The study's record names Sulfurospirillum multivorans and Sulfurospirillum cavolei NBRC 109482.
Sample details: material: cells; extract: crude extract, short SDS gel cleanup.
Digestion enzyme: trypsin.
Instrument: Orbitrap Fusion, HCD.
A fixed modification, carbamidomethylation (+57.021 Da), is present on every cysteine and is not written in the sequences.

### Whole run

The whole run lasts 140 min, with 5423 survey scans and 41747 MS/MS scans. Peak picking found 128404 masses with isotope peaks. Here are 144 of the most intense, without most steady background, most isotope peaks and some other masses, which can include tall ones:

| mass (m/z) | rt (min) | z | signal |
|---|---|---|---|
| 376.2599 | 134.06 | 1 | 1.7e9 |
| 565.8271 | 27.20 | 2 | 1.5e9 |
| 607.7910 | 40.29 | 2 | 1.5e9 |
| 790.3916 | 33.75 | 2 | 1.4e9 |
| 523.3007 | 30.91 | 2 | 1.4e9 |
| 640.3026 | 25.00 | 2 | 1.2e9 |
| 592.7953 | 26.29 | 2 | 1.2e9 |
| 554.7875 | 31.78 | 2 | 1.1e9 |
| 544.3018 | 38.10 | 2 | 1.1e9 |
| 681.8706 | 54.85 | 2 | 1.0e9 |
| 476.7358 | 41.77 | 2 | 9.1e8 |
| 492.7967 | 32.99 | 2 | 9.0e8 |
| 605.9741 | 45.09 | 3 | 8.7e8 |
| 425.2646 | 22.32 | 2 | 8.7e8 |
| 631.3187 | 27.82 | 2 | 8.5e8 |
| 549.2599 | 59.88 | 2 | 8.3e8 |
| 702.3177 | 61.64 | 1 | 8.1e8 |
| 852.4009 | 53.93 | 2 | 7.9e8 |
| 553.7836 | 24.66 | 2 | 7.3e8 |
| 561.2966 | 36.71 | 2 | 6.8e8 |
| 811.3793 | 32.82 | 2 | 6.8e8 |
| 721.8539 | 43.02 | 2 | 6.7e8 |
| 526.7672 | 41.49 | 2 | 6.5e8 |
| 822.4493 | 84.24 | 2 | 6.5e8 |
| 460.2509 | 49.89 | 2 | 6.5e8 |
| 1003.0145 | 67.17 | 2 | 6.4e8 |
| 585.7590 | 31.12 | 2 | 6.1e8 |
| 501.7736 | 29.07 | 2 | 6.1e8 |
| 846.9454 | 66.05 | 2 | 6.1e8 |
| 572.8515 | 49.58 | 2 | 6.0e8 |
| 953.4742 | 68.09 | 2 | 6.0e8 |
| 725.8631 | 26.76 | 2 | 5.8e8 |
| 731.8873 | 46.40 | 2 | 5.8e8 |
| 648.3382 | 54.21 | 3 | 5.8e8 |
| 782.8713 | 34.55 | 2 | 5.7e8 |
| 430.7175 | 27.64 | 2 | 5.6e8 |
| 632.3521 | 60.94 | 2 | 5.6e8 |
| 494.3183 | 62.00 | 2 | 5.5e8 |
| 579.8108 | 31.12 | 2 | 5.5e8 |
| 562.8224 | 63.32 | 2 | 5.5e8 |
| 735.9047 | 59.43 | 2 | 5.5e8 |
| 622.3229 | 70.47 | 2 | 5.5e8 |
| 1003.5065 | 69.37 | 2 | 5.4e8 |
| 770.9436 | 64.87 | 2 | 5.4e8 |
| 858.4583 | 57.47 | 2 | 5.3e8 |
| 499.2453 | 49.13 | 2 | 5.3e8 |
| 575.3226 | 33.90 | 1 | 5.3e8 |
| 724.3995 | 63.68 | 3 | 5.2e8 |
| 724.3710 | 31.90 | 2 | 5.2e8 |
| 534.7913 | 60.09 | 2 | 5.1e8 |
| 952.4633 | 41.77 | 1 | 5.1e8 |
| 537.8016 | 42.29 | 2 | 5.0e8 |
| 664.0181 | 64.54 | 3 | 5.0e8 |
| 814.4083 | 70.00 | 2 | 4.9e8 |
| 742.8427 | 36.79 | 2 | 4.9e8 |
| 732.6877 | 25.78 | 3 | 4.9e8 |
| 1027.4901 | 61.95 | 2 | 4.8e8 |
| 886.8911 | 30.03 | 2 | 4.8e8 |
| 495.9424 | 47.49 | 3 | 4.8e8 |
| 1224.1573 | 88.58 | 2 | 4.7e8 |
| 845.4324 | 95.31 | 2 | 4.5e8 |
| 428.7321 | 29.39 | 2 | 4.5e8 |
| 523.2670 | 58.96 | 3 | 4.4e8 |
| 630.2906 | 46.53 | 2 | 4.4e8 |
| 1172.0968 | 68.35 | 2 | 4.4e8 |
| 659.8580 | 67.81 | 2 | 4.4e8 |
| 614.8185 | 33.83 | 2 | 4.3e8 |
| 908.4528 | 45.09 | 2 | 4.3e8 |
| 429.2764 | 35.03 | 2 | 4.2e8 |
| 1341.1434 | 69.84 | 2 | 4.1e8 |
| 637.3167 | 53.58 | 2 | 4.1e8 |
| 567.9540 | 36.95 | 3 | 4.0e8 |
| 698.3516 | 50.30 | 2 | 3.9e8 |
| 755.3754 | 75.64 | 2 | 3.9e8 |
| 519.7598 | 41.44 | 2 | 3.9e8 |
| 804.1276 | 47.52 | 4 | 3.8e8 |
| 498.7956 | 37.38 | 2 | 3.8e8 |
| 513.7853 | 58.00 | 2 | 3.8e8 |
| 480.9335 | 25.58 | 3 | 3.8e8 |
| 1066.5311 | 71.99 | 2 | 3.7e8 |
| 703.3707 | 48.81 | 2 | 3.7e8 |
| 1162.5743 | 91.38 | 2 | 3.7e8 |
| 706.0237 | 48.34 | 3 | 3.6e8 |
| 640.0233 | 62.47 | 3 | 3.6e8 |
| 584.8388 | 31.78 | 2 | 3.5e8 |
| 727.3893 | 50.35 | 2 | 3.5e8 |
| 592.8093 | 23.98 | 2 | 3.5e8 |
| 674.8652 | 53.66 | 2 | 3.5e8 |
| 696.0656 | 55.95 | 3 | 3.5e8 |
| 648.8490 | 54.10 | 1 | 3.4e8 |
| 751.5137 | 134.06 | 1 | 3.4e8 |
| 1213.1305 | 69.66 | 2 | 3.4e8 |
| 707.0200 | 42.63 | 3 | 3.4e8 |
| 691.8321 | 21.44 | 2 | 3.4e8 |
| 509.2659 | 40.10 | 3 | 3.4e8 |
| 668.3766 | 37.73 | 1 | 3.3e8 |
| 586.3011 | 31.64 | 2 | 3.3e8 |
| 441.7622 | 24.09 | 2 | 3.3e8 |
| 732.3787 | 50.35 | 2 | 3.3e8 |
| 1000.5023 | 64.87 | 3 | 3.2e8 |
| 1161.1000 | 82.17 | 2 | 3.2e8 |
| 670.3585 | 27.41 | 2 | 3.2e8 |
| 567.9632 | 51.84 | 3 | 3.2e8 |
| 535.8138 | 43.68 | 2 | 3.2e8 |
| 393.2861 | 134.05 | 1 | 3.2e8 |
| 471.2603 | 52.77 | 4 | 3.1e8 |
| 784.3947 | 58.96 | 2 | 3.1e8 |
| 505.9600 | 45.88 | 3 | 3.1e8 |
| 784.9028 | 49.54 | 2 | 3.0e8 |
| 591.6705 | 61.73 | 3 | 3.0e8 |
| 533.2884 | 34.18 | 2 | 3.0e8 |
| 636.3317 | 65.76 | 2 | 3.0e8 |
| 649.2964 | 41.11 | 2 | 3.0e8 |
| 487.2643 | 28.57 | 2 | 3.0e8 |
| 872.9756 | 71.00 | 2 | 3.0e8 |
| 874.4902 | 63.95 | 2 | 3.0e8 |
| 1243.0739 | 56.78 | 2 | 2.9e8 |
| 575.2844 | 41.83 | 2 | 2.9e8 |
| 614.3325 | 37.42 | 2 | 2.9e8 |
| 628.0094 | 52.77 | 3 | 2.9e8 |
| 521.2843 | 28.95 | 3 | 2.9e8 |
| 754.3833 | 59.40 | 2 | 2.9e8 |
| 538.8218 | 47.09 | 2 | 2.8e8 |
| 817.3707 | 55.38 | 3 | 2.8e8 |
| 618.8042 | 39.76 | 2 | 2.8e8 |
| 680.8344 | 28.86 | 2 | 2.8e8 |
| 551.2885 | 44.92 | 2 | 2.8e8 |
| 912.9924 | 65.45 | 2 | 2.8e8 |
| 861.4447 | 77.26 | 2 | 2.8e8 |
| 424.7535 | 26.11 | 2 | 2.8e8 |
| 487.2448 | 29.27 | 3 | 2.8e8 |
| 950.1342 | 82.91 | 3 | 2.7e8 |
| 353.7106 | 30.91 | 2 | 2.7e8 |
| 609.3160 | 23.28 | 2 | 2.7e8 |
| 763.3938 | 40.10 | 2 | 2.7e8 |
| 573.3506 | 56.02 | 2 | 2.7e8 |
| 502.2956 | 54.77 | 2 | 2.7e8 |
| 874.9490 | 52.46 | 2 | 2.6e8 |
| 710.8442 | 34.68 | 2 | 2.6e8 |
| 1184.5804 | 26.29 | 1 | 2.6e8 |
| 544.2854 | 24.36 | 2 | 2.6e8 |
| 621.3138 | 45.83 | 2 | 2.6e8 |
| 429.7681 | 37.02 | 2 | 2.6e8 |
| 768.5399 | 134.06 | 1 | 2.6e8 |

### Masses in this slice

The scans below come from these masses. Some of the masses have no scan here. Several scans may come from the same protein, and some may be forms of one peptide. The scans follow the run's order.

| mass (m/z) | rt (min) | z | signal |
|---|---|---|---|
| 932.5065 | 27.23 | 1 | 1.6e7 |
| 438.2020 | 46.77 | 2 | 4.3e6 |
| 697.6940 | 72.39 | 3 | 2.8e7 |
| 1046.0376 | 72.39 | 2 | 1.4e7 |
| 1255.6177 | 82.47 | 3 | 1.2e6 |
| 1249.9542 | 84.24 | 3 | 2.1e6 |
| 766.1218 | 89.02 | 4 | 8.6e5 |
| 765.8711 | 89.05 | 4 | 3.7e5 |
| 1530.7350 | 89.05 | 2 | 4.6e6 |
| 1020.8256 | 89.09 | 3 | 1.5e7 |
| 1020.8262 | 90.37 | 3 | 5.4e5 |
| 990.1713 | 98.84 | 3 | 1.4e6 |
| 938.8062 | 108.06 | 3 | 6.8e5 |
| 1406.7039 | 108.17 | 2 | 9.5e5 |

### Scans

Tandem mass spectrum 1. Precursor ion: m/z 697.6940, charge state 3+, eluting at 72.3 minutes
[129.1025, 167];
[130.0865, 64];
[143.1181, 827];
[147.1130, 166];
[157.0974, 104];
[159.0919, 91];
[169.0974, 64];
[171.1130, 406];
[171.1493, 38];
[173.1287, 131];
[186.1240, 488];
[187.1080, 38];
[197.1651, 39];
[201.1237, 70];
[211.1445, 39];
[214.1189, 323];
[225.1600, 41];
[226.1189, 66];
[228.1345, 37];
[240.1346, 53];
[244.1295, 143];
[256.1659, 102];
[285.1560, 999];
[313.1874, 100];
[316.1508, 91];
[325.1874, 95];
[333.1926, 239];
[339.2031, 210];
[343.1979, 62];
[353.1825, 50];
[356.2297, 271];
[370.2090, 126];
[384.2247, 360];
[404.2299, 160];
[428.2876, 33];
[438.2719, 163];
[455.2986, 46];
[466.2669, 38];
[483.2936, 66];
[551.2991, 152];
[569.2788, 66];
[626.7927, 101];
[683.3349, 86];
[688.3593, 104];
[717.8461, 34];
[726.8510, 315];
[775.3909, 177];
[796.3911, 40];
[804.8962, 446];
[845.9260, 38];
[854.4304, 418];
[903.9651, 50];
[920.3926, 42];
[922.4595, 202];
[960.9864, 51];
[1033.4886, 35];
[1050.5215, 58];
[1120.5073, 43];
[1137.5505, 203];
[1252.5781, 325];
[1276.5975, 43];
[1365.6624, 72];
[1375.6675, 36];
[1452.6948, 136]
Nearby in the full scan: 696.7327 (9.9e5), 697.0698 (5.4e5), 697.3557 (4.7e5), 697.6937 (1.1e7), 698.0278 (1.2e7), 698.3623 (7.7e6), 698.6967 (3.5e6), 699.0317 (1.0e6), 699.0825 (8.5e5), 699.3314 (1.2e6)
Annotated peaks: [(285.16, "b3"), (143.12, "a2"), (186.12, "int(NV-CO)"), (804.90, "y14(2+)"), (854.43, "y15(2+)"), (171.11, "b2"), (384.22, "b4"), (1252.58, "y10"), (214.12, "int(NV)"), (726.85, "y12(2+)"), (356.23, "a4"), (333.19, "y2"), (1137.55, "y9"), (922.46, "y7"), (775.39, "y6"), (129.10, "y1-H2O"), (147.11, "y1"), (404.23, "y3"), (551.30, "y4"), (244.13, "int(GVS)"), (1452.69, "y12"), (173.13, "int(SI-CO)"), (370.21, "int(NVVG)"), (157.10, "int(VG)"), (688.36, "y5"), (256.17, "int(VVG)"), (626.79, "y10(2+)"), (313.19, "int(NVV)"), (316.15, "int(SID)"), (159.09, "imm. W"), (683.33, "y11(2+)"), (1365.66, "y11"), (201.12, "int(SI)"), (483.29, "b5"), (569.28, "y9(2+)"), (226.12, "int(GVS-H2O)"), (169.10, "int(VS-H2O)"), (130.09, "y1-NH3"), (343.20, "int(VGVS)"), (1050.52, "y8"), (960.99, "y17(2+)"), (903.97, "y16(2+)"), (455.30, "a5"), (466.27, "b5-NH3"), (187.11, "int(VS)"), (228.13, "int(IN)"), (1033.49, "y8-NH3"), (717.85, "y12-H2O(2+)")]
What it could be: {"GINVVGVSIDSQFSHFAWK": "99%"}

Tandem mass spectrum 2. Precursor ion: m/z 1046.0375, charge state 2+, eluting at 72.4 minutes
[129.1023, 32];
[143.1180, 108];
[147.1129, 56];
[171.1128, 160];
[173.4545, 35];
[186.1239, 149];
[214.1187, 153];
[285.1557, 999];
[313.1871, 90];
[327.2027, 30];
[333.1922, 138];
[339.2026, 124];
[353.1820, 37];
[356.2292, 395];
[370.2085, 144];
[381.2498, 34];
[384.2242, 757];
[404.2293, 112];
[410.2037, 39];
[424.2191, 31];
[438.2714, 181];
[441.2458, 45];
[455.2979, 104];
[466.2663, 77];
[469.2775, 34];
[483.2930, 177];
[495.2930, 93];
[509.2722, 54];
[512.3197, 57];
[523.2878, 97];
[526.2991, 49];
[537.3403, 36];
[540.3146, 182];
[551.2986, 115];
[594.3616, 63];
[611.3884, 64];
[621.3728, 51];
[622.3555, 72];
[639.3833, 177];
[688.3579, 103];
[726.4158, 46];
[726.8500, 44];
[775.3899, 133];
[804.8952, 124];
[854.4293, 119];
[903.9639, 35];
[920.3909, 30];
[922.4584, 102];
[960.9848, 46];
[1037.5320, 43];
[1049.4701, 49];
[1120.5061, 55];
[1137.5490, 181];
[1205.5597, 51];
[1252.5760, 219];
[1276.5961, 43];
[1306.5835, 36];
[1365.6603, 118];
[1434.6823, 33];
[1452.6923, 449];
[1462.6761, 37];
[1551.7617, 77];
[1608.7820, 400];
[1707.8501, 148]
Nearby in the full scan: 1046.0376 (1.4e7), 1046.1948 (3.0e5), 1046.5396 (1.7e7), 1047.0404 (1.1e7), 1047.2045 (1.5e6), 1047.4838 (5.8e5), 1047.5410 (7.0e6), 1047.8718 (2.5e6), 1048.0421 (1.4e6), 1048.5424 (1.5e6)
The same neutral mass as scan 1, at another charge and at about the same time. Shared peaks include scan 1's y10, y11, y12, y12(2+), y14(2+), y15(2+), y16(2+) and y17(2+).
Annotated peaks: [(285.16, "b3"), (384.22, "b4"), (1452.69, "y12"), (1608.78, "y14"), (356.23, "a4"), (1252.58, "y10"), (540.31, "b6"), (1137.55, "y9"), (483.29, "b5"), (639.38, "b7"), (171.11, "b2"), (214.12, "int(NV)"), (186.12, "int(NV-CO)"), (1707.85, "y15"), (370.21, "int(NVVG)"), (333.19, "y2"), (775.39, "y6"), (804.90, "y14(2+)"), (854.43, "y15(2+)"), (1365.66, "y11"), (551.30, "y4"), (404.23, "y3"), (143.12, "a2"), (455.30, "a5"), (688.36, "y5"), (922.46, "y7"), (523.29, "b6-NH3"), (313.19, "int(NVV)"), (466.27, "b5-NH3"), (1551.76, "y13"), (622.36, "b7-NH3"), (611.39, "a7"), (512.32, "a6"), (147.11, "y1"), (621.37, "b7-H2O"), (960.98, "y17(2+)"), (726.42, "b8"), (726.85, "y12(2+)"), (1037.53, "precursor-NH3(2+)"), (903.96, "y16(2+)"), (1434.68, "y12-H2O"), (129.10, "y1-H2O"), (327.20, "int(INV)")]
What it could be: {"GINVVGVSIDSQFSHFAWK": "99%"}

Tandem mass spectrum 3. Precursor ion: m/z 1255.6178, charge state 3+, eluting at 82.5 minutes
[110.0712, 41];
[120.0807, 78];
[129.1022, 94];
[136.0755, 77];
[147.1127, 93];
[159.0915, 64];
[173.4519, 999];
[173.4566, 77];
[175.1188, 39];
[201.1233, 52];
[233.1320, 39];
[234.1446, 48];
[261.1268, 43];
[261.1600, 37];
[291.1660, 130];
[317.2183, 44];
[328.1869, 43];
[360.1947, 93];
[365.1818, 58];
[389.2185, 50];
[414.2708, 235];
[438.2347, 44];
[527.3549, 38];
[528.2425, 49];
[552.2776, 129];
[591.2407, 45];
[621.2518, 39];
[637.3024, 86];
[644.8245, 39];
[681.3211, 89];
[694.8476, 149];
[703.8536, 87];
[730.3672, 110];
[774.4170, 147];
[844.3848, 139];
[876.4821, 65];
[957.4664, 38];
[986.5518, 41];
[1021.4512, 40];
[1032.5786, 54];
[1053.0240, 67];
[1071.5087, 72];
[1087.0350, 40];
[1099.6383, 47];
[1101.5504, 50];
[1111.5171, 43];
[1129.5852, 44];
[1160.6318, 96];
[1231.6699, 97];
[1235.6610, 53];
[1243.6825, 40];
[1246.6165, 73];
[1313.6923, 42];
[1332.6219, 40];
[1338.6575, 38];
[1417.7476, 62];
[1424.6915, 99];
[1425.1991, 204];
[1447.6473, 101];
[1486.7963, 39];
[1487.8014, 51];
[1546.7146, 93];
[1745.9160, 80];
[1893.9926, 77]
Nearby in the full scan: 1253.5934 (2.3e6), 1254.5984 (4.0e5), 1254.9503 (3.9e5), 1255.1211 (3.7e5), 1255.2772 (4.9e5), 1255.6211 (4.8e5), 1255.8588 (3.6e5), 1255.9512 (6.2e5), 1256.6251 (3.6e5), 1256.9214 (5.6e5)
Annotated peaks: [(694.85, "b13-H2O(2+)"), (774.42, "b7"), (844.38, "y7"), (291.17, "y3"), (552.28, "y5"), (730.37, "b14-H2O(2+)"), (1447.65, "y12"), (129.10, "y1-H2O"), (147.11, "y1"), (1546.71, "y13"), (360.19, "b3"), (681.32, "y6"), (703.85, "b13(2+)"), (120.08, "imm. F"), (136.08, "imm. Y"), (1071.51, "y9"), (234.14, "y2"), (438.23, "y4"), (261.13, "b2"), (328.19, "int(IVD)"), (1332.62, "y11"), (233.13, "a2"), (957.47, "y8")]
What it could be: {"M[+15.9949]LVTNKAPDFTATAVLGDNQIVDNFNLYENFGSK as its M+2 isotope": "80%", "M[+15.9949]LVTNKAPDFTATAVLGDN[+0.9840]QIVDNFNLYENFGSK as its M+1 isotope": "10%", "other": "10%"}
Either deamidation, or the instrument picked a heavier isotope.

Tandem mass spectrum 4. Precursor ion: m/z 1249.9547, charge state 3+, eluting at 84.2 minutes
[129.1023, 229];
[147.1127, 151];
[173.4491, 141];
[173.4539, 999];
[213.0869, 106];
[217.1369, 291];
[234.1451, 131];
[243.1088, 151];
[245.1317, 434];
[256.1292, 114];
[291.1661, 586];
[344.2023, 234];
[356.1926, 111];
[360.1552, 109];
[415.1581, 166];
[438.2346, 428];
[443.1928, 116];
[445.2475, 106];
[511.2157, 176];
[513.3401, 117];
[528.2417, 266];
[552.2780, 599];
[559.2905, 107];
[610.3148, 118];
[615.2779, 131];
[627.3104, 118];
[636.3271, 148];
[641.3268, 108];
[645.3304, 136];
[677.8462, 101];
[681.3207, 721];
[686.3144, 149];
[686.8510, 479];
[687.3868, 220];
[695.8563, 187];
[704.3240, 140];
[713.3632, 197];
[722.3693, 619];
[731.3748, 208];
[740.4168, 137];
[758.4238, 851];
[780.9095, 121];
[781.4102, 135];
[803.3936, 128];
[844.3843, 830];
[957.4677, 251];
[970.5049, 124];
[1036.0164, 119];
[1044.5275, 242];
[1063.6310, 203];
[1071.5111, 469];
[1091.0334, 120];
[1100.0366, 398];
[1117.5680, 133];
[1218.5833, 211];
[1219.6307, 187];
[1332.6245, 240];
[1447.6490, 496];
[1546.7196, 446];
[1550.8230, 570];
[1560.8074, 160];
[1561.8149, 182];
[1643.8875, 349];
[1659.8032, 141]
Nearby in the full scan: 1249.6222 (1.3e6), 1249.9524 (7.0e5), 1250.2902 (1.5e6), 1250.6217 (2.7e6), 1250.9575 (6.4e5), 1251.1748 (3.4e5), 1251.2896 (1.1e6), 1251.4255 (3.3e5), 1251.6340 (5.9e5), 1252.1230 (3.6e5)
Annotated peaks: [(758.42, "b7"), (844.38, "y7"), (681.32, "y6"), (722.37, "b14-H2O(2+)"), (552.28, "y5"), (291.17, "y3"), (1447.65, "y12"), (686.85, "b13-H2O(2+)"), (1071.51, "y9"), (1546.72, "y13"), (245.13, "b2"), (438.23, "y4"), (217.14, "a2"), (957.47, "y8"), (1044.53, "b20(2+)"), (1332.62, "y11"), (344.20, "b3"), (129.10, "y1-H2O"), (687.39, "b6"), (1218.58, "y10"), (731.37, "b14(2+)"), (695.86, "b13(2+)"), (1561.81, "b15+i"), (415.16, "int(GDNQ)"), (1560.81, "b15"), (147.11, "y1"), (243.11, "int(NQ)"), (636.33, "b12-H2O(2+)"), (1659.80, "y14"), (740.42, "b7-H2O"), (645.33, "b12(2+)"), (781.41, "b15(2+)+i"), (1117.57, "b10"), (234.15, "y2"), (970.50, "b9"), (780.91, "b15(2+)"), (1036.02, "b20-NH3(2+)"), (356.19, "int(NQI)"), (360.16, "int(PDF)"), (559.29, "b5"), (213.09, "int(PD)"), (445.25, "b4")]
What it could be: {"MLVTNKAPDFTATAVLGDNQIVDNFNLYENFGSK as its M+1 isotope": "99%"}

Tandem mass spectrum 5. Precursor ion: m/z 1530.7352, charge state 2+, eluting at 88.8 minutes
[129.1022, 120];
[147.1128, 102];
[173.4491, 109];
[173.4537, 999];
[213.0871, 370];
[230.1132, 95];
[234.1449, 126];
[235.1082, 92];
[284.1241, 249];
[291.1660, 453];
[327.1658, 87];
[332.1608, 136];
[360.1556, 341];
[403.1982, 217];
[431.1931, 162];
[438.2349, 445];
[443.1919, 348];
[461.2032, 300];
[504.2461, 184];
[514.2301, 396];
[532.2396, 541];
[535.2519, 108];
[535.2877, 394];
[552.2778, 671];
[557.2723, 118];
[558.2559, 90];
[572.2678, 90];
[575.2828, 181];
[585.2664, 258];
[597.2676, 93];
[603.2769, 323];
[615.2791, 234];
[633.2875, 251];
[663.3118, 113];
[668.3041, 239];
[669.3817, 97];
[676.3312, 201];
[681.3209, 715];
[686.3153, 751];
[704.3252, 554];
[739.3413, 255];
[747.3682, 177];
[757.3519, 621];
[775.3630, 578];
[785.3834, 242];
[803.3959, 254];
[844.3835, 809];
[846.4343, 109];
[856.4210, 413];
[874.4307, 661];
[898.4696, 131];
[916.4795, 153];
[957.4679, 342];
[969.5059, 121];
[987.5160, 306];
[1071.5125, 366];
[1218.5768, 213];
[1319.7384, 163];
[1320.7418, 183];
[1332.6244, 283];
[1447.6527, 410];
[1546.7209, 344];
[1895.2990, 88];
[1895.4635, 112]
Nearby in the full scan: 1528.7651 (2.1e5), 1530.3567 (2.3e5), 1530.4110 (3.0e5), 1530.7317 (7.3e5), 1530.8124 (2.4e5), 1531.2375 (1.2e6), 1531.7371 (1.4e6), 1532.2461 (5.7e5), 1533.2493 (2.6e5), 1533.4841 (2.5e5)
Annotated peaks: [(844.38, "y7"), (686.32, "b7-H2O"), (681.32, "y6"), (552.28, "y5"), (874.43, "b9"), (757.35, "b8-H2O"), (775.36, "b8"), (704.33, "b7"), (532.24, "b5"), (291.17, "y3"), (438.23, "y4"), (856.42, "b9-H2O"), (1447.65, "y12"), (514.23, "b5-H2O"), (213.09, "int(PD)"), (1071.51, "y9"), (1546.72, "y13"), (957.47, "y8"), (360.16, "int(PDF)"), (603.28, "b6"), (987.52, "b10"), (461.20, "int(PDFT)"), (1332.62, "y11"), (585.27, "b6-H2O"), (633.29, "int(PDFTAT)"), (284.12, "b3"), (403.20, "a4"), (1218.58, "y10"), (676.33, "a7"), (504.25, "a5"), (575.28, "a6"), (747.37, "a8"), (431.19, "b4"), (234.14, "y2"), (969.51, "b10-H2O"), (129.10, "y1-H2O"), (663.31, "y6-H2O"), (846.43, "a9"), (535.25, "y5-NH3"), (147.11, "y1")]
What it could be: {"APDFTATAVLGDNQIVDNFNLYENFGSK": "99%"}

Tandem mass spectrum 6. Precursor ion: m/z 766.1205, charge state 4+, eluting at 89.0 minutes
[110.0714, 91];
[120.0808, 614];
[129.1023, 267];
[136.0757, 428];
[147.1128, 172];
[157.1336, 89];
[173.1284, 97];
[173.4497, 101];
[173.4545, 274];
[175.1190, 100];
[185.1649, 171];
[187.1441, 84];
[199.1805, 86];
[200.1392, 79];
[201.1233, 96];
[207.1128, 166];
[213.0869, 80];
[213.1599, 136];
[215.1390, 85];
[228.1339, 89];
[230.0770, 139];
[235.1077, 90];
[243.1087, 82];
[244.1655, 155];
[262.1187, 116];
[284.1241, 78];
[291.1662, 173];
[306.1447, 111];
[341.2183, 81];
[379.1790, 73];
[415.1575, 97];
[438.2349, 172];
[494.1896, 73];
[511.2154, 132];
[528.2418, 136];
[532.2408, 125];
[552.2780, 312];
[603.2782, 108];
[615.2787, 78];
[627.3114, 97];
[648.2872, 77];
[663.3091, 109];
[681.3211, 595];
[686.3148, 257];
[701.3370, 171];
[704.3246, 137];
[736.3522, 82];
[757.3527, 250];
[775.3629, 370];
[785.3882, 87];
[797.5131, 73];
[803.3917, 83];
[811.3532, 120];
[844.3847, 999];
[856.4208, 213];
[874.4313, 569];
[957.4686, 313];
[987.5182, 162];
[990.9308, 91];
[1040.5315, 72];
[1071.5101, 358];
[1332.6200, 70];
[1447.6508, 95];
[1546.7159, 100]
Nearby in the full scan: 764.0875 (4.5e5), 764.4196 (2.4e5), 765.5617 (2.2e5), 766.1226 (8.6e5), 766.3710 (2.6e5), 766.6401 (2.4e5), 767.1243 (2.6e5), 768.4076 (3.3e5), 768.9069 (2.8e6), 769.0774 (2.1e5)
Annotated peaks: [(844.38, "y7"), (120.08, "imm. F"), (681.32, "y6"), (874.43, "b9"), (136.08, "imm. Y"), (775.36, "b8"), (1071.51, "y9"), (957.47, "y8"), (552.28, "y5"), (129.10, "y1-H2O"), (686.31, "b7-H2O"), (757.35, "b8-H2O"), (856.42, "b9-H2O"), (291.17, "y3"), (147.11, "y1"), (438.23, "y4"), (185.16, "int(VL-CO)"), (987.52, "b10"), (230.08, "int(DN)"), (704.32, "b7"), (213.16, "int(VL)"), (532.24, "b5"), (262.12, "int(NF)"), (663.31, "y6-H2O"), (603.28, "b6"), (1546.72, "y13"), (415.16, "int(GDNQ)"), (1447.65, "y12"), (228.13, "int(NL)"), (243.11, "int(NQ)"), (341.22, "int(QIV)"), (213.09, "int(PD)"), (200.14, "int(NL-CO)"), (284.12, "b3"), (1332.62, "y11")]
What it could be: {"APDFTATAVLGDNQIVDNFNLYENFGSK as its M+1 isotope": "98%"}

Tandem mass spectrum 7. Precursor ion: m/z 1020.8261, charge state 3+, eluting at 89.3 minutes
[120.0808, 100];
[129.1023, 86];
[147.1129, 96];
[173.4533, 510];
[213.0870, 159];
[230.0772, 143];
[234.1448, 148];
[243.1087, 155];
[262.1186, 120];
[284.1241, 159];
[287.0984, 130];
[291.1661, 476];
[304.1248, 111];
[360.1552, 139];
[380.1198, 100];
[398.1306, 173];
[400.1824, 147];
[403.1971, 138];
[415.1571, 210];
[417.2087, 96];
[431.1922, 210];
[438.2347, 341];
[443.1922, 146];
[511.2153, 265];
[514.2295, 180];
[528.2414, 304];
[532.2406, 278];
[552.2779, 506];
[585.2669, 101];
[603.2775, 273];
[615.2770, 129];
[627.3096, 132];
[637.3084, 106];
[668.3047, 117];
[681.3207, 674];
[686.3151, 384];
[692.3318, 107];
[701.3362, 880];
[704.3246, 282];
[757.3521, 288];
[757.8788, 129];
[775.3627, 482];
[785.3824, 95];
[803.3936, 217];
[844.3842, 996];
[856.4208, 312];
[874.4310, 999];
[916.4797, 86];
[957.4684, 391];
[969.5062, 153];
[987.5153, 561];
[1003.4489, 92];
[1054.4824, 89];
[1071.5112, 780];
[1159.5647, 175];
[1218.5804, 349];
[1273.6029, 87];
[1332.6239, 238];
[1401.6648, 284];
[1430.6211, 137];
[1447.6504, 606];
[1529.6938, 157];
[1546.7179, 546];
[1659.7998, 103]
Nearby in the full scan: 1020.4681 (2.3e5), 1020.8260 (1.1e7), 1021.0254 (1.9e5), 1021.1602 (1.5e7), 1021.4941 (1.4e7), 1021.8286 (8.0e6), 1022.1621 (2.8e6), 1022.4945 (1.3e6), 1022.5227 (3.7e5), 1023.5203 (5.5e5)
The same neutral mass as scan 5, at another charge and at about the same time. The peaks in common include scan 5's y6, y7, y8, y9, y10, y11, y12 and y13.
Annotated peaks: [(874.43, "b9"), (844.38, "y7"), (1071.51, "y9"), (681.32, "y6"), (1447.65, "y12"), (987.52, "b10"), (1546.72, "y13"), (552.28, "y5"), (775.36, "b8"), (291.17, "y3"), (957.47, "y8"), (686.32, "b7-H2O"), (1218.58, "y10"), (438.23, "y4"), (856.42, "b9-H2O"), (757.35, "b8-H2O"), (1401.66, "b14"), (704.32, "b7"), (532.24, "b5"), (603.28, "b6"), (1332.62, "y11"), (431.19, "b4"), (415.16, "int(GDNQ)"), (514.23, "b5-H2O"), (1159.56, "b12"), (213.09, "int(PD)"), (284.12, "b3"), (1529.69, "y13-NH3"), (243.11, "int(NQ)"), (969.51, "b10-H2O"), (234.14, "y2"), (400.18, "int(LGDN)"), (230.08, "int(DN)"), (360.16, "int(PDF)"), (403.20, "a4"), (1430.62, "y12-NH3"), (287.10, "int(GDN)"), (262.12, "int(NF)"), (1659.80, "y14"), (585.27, "b6-H2O"), (120.08, "imm. F"), (147.11, "y1"), (1054.48, "y9-NH3"), (1273.60, "b13"), (129.10, "y1-H2O")]
What it could be: {"APDFTATAVLGDNQIVDNFNLYENFGSK": "99%"}

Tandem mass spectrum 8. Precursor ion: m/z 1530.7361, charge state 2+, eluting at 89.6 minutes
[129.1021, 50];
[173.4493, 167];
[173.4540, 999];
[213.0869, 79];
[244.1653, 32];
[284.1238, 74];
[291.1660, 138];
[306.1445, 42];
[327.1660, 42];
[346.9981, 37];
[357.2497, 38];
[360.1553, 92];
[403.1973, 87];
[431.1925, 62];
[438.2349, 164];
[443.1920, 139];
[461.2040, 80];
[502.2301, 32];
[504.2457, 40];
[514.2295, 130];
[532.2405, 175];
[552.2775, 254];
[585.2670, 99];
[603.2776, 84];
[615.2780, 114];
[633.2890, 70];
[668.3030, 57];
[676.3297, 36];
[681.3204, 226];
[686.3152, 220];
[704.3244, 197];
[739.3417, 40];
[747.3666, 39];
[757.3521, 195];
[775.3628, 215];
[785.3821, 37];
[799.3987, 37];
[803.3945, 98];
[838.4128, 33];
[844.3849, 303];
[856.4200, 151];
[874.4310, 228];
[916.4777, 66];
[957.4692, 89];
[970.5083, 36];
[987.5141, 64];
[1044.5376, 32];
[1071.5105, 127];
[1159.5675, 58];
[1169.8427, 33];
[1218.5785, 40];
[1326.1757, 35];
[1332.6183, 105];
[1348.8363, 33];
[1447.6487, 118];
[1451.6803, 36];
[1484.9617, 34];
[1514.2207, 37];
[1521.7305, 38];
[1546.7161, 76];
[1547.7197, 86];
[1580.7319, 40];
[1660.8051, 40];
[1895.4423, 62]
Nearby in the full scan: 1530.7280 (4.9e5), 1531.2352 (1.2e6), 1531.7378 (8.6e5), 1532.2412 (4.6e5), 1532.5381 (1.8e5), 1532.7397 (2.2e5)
Same neutral mass as scan 7, at another charge and at about the same time. Shared peaks include that scan's y6, y7, y8, y9, y10, y11, y12 and y13.
Annotated peaks: [(844.38, "y7"), (552.28, "y5"), (874.43, "b9"), (681.32, "y6"), (686.32, "b7-H2O"), (775.36, "b8"), (704.32, "b7"), (757.35, "b8-H2O"), (532.24, "b5"), (438.23, "y4"), (856.42, "b9-H2O"), (291.17, "y3"), (514.23, "b5-H2O"), (1071.51, "y9"), (1447.65, "y12"), (1332.62, "y11"), (585.27, "b6-H2O"), (360.16, "int(PDF)"), (957.47, "y8"), (403.20, "a4"), (1547.72, "y13+i"), (603.28, "b6"), (461.20, "int(PDFT)"), (213.09, "int(PD)"), (1546.72, "y13"), (284.12, "b3"), (633.29, "int(PDFTAT)"), (987.51, "b10"), (431.19, "b4"), (1159.57, "b12"), (129.10, "y1-H2O"), (504.25, "a5"), (1218.58, "y10"), (747.37, "a8"), (1521.73, "precursor-H2O(2+)"), (676.33, "a7"), (1044.54, "b11")]
What it could be: {"APDFTATAVLGDNQIVDNFNLYENFGSK": "99%"}

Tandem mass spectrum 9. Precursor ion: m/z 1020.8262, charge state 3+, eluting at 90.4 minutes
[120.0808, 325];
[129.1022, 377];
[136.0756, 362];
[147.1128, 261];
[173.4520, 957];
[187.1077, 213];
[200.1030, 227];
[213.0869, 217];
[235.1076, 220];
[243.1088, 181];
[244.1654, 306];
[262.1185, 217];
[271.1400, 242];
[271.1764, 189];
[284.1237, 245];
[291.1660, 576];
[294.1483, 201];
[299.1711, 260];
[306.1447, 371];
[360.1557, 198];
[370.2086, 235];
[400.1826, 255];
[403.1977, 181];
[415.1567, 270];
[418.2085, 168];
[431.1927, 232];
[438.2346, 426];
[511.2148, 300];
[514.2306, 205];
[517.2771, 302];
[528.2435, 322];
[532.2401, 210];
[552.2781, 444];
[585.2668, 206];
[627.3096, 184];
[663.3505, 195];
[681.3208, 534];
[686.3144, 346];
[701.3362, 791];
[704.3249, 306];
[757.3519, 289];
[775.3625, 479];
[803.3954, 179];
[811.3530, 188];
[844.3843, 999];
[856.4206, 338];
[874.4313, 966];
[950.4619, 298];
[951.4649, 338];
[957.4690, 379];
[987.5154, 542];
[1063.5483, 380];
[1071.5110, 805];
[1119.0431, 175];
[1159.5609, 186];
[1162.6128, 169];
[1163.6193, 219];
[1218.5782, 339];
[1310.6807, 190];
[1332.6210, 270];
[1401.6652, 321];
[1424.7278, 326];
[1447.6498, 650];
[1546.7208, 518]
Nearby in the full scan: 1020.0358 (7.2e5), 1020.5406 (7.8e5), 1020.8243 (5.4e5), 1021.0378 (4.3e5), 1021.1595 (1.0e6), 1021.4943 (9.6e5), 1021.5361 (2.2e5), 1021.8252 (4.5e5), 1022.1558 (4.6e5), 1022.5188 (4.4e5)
Same precursor as scan 7. Recurring here: that scan's y6, y7, y8, y9, y10, y11, y12 and y13.
Annotated peaks: [(844.38, "y7"), (874.43, "b9"), (1071.51, "y9"), (1447.65, "y12"), (291.17, "y3"), (987.52, "b10"), (681.32, "y6"), (1546.72, "y13"), (775.36, "b8"), (552.28, "y5"), (438.23, "y4"), (957.47, "y8"), (129.10, "y1-H2O"), (136.08, "imm. Y"), (686.31, "b7-H2O"), (1218.58, "y10"), (856.42, "b9-H2O"), (120.08, "imm. F"), (1401.67, "b14"), (704.32, "b7"), (757.35, "b8-H2O"), (415.16, "int(GDNQ)"), (1332.62, "y11"), (147.11, "y1"), (400.18, "int(LGDN)"), (284.12, "b3"), (431.19, "b4"), (213.09, "int(PD)"), (262.12, "int(NF)"), (532.24, "b5"), (585.27, "b6-H2O"), (514.23, "b5-H2O"), (360.16, "int(PDF)"), (1159.56, "b12"), (403.20, "a4"), (243.11, "int(NQ)")]
What it could be: {"APDFTATAVLGDNQIVDNFNLYENFGSK": "99%"}

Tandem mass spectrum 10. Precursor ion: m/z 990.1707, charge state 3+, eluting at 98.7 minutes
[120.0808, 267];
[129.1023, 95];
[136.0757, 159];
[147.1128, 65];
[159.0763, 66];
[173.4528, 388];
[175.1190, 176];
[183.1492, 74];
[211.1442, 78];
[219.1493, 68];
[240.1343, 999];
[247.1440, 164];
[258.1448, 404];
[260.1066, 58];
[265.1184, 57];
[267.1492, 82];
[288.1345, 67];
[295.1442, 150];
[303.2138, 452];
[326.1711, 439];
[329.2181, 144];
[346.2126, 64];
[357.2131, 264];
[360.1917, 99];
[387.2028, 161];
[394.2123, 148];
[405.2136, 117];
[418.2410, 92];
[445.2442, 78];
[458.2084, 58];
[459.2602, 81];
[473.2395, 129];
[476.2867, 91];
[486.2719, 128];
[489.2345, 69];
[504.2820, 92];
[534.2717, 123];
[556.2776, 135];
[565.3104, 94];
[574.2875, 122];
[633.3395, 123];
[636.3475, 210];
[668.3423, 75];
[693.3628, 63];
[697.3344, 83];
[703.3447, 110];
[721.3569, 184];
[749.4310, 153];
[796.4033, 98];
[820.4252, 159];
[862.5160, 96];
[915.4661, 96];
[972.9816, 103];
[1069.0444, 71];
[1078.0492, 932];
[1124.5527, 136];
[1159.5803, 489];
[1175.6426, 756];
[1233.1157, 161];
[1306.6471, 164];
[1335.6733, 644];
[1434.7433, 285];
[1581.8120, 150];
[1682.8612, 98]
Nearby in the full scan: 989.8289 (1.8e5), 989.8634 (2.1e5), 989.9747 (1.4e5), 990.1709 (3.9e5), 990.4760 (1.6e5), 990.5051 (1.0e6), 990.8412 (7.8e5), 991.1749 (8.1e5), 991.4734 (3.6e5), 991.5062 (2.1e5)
Annotated peaks: [(240.13, "b3-H2O"), (1078.05, "y18(2+)"), (1175.64, "y10"), (1335.67, "y11"), (1159.58, "y19(2+)"), (303.21, "y2"), (326.17, "int(PLD)"), (258.14, "b3"), (1434.74, "y12"), (120.08, "imm. F"), (357.21, "b4"), (636.35, "y5"), (721.36, "int(PLDFTF)"), (175.12, "y1"), (247.14, "int(VF)"), (1306.65, "y21(2+)"), (1233.12, "y20(2+)"), (136.08, "imm. Y"), (749.43, "y6"), (295.14, "int(FF)"), (1581.81, "y13"), (394.21, "int(VFF)"), (329.22, "a4"), (473.24, "int(PLDF)"), (486.27, "b5-H2O"), (633.34, "b6-H2O"), (574.29, "int(PLDFT)"), (972.98, "y16(2+)"), (1682.86, "y14"), (796.40, "b7-H2O"), (915.47, "y15(2+)"), (862.52, "y7"), (565.31, "y4"), (418.24, "y3"), (504.28, "b5"), (476.29, "a5"), (267.15, "int(FF-CO)"), (211.14, "int(PL)"), (668.34, "y11(2+)"), (183.15, "int(PL-CO)"), (1069.04, "y18-H2O(2+)"), (489.23, "int(YPLD)"), (219.15, "int(VF-CO)"), (159.08, "b2"), (346.21, "int(VVF)"), (260.11, "int(VC)"), (458.21, "int(FFY)")]
What it could be: {"GTVVFFYPLDFTFVCPSEIIAFDKR": "99%"}

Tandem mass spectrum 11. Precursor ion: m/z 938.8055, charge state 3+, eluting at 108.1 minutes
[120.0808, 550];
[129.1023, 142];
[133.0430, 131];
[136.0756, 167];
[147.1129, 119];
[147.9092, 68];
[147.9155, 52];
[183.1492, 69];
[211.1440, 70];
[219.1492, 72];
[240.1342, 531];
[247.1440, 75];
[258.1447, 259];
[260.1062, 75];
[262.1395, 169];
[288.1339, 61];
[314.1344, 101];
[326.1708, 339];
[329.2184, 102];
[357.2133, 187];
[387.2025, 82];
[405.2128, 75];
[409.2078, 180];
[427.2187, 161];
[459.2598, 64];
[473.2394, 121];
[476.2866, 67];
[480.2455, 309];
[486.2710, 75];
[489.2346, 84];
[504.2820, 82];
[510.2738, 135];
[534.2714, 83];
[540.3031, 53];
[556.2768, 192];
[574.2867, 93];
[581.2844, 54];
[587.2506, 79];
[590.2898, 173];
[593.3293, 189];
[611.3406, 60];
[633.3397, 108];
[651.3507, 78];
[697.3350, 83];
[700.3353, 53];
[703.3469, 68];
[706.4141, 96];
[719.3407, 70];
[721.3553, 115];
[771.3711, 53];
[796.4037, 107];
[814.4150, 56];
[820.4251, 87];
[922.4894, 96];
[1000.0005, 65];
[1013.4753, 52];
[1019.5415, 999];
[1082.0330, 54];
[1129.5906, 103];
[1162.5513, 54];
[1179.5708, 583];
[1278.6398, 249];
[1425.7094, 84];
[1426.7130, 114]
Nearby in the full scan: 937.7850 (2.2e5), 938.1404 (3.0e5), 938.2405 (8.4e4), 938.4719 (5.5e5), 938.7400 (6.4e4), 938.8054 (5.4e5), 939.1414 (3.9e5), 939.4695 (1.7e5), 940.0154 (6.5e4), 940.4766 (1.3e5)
Annotated peaks: [(1019.54, "y9"), (1179.57, "y10"), (120.08, "imm. F"), (240.13, "b3-H2O"), (326.17, "int(PLD)"), (480.25, "y4"), (258.14, "b3"), (1278.64, "y11"), (593.33, "y5"), (357.21, "b4"), (409.21, "y3"), (590.29, "y10(2+)"), (262.14, "y2"), (136.08, "imm. Y"), (427.22, "int(PSEI)"), (129.10, "y1-H2O"), (510.27, "y9(2+)"), (133.04, "imm. C(cam)"), (473.24, "int(PLDF)"), (147.11, "y1"), (721.36, "int(PLDFTF)"), (1426.71, "y12+i"), (633.34, "b6-H2O"), (796.40, "b7-H2O"), (329.22, "a4"), (314.13, "int(PSE)"), (706.41, "y6"), (922.49, "y8"), (574.29, "int(PLDFT)"), (489.23, "int(YPLD)"), (1425.71, "y12"), (504.28, "b5"), (651.35, "b6"), (247.14, "int(VF)"), (260.11, "int(VC)"), (486.27, "b5-H2O"), (219.15, "int(VF-CO)"), (211.14, "int(PL)"), (183.15, "int(PL-CO)"), (476.29, "a5"), (1000.00, "y17(2+)"), (611.34, "int(PSEIIA)"), (814.42, "b7"), (581.28, "y10-H2O(2+)"), (1162.55, "y10-NH3"), (540.30, "int(PSEII)")]
What it could be: {"GTVVFFYPLDFTFVCPSEIIAFDK as its M+2 isotope": "99%"}

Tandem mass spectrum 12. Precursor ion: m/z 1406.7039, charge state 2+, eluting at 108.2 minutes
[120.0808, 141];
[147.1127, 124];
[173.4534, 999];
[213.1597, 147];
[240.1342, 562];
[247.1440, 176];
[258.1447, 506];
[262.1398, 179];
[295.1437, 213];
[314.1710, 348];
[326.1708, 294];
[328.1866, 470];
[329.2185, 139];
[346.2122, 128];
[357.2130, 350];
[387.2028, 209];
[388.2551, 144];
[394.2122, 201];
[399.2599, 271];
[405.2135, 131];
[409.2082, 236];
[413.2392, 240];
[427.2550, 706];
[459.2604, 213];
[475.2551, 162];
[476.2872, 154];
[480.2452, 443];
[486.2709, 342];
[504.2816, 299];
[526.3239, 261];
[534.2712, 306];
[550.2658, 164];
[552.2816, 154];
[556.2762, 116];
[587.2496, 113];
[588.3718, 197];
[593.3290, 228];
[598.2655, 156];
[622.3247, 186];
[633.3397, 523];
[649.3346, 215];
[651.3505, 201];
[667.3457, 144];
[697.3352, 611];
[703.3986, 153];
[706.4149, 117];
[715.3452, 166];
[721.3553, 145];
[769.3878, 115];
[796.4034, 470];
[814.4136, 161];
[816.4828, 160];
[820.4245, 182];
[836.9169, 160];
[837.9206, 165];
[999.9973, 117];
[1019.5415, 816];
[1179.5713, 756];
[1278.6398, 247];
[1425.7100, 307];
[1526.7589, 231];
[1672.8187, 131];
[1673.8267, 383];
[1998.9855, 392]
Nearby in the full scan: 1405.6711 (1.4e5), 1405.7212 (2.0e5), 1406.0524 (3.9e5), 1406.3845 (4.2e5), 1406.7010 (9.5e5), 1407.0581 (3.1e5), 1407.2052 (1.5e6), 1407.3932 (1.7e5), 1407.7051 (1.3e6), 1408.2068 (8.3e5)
Against scan 10, this peptide measures about 156.10 Da lighter. The peaks in common include that scan's b3, b4 and b5. Moved by the same mass: that scan's y2 to 147.11 (y1 here), y3 to 262.14 (y2 here), y4 to 409.21 (y3 here), y5 to 480.25 (y4 here), y6 to 593.33 (y5 here).
Annotated peaks: [(1019.54, "y9"), (1179.57, "y10"), (427.26, "int(EIIA)"), (240.13, "b3-H2O"), (633.34, "b6-H2O"), (258.14, "b3"), (796.40, "b7-H2O"), (480.25, "y4"), (1998.99, "y17"), (1673.83, "y14"), (357.21, "b4"), (486.27, "b5-H2O"), (1425.71, "y12"), (504.28, "b5"), (326.17, "int(PLD)"), (1278.64, "y11"), (409.21, "y3"), (1526.76, "y13"), (593.33, "y5"), (295.14, "int(FF)"), (394.21, "int(VFF)"), (651.35, "b6"), (262.14, "y2"), (247.14, "int(VF)"), (814.41, "b7"), (476.29, "a5"), (721.36, "int(PLDFTF)"), (120.08, "imm. F"), (329.22, "a4"), (346.21, "int(VVF)"), (147.11, "y1"), (706.41, "y6"), (1000.00, "y17(2+)")]
What it could be: {"GTVVFFYPLDFTFVCPSEIIAFDK": "99%"}

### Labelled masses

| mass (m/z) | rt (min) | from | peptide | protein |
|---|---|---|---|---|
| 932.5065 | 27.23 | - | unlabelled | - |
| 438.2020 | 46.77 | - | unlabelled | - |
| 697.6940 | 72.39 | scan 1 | GINVVGVSIDSQFSHFAWK | 26 kDa antigen (A0AA86DX45) |
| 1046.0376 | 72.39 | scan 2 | GINVVGVSIDSQFSHFAWK | 26 kDa antigen (A0AA86DX45) |
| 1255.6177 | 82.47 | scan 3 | M[+15.9949]LVTNKAPDFTATAVLGDNQIVDNFNLYENFGSK as its M+2 isotope (uncertain) | 26 kDa antigen (A0AA86DX45) |
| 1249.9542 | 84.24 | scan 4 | MLVTNKAPDFTATAVLGDNQIVDNFNLYENFGSK as its M+1 isotope | 26 kDa antigen (A0AA86DX45) |
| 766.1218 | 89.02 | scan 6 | APDFTATAVLGDNQIVDNFNLYENFGSK as its M+1 isotope | 26 kDa antigen (A0AA86DX45) |
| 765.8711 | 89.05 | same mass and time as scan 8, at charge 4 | APDFTATAVLGDNQIVDNFNLYENFGSK | 26 kDa antigen (A0AA86DX45) |
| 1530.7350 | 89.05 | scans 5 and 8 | APDFTATAVLGDNQIVDNFNLYENFGSK | 26 kDa antigen (A0AA86DX45) |
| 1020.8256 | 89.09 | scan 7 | APDFTATAVLGDNQIVDNFNLYENFGSK | 26 kDa antigen (A0AA86DX45) |
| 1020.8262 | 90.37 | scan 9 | APDFTATAVLGDNQIVDNFNLYENFGSK | 26 kDa antigen (A0AA86DX45) |
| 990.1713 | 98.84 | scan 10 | GTVVFFYPLDFTFVCPSEIIAFDKR | 26 kDa antigen (A0AA86DX45) |
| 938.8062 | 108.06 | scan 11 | GTVVFFYPLDFTFVCPSEIIAFDK as its M+2 isotope | 26 kDa antigen (A0AA86DX45) |
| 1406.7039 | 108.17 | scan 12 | GTVVFFYPLDFTFVCPSEIIAFDK | 26 kDa antigen (A0AA86DX45) |

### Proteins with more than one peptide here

- Scans 1, 2, 3, 4, 5, 6, 7, 8, 9, 10, 11 and 12: 5 peptides of 26 kDa antigen (SMUL_0301, A0AA86DX45). These scans cover residues 1-59 and 67-85 of its 198 residues.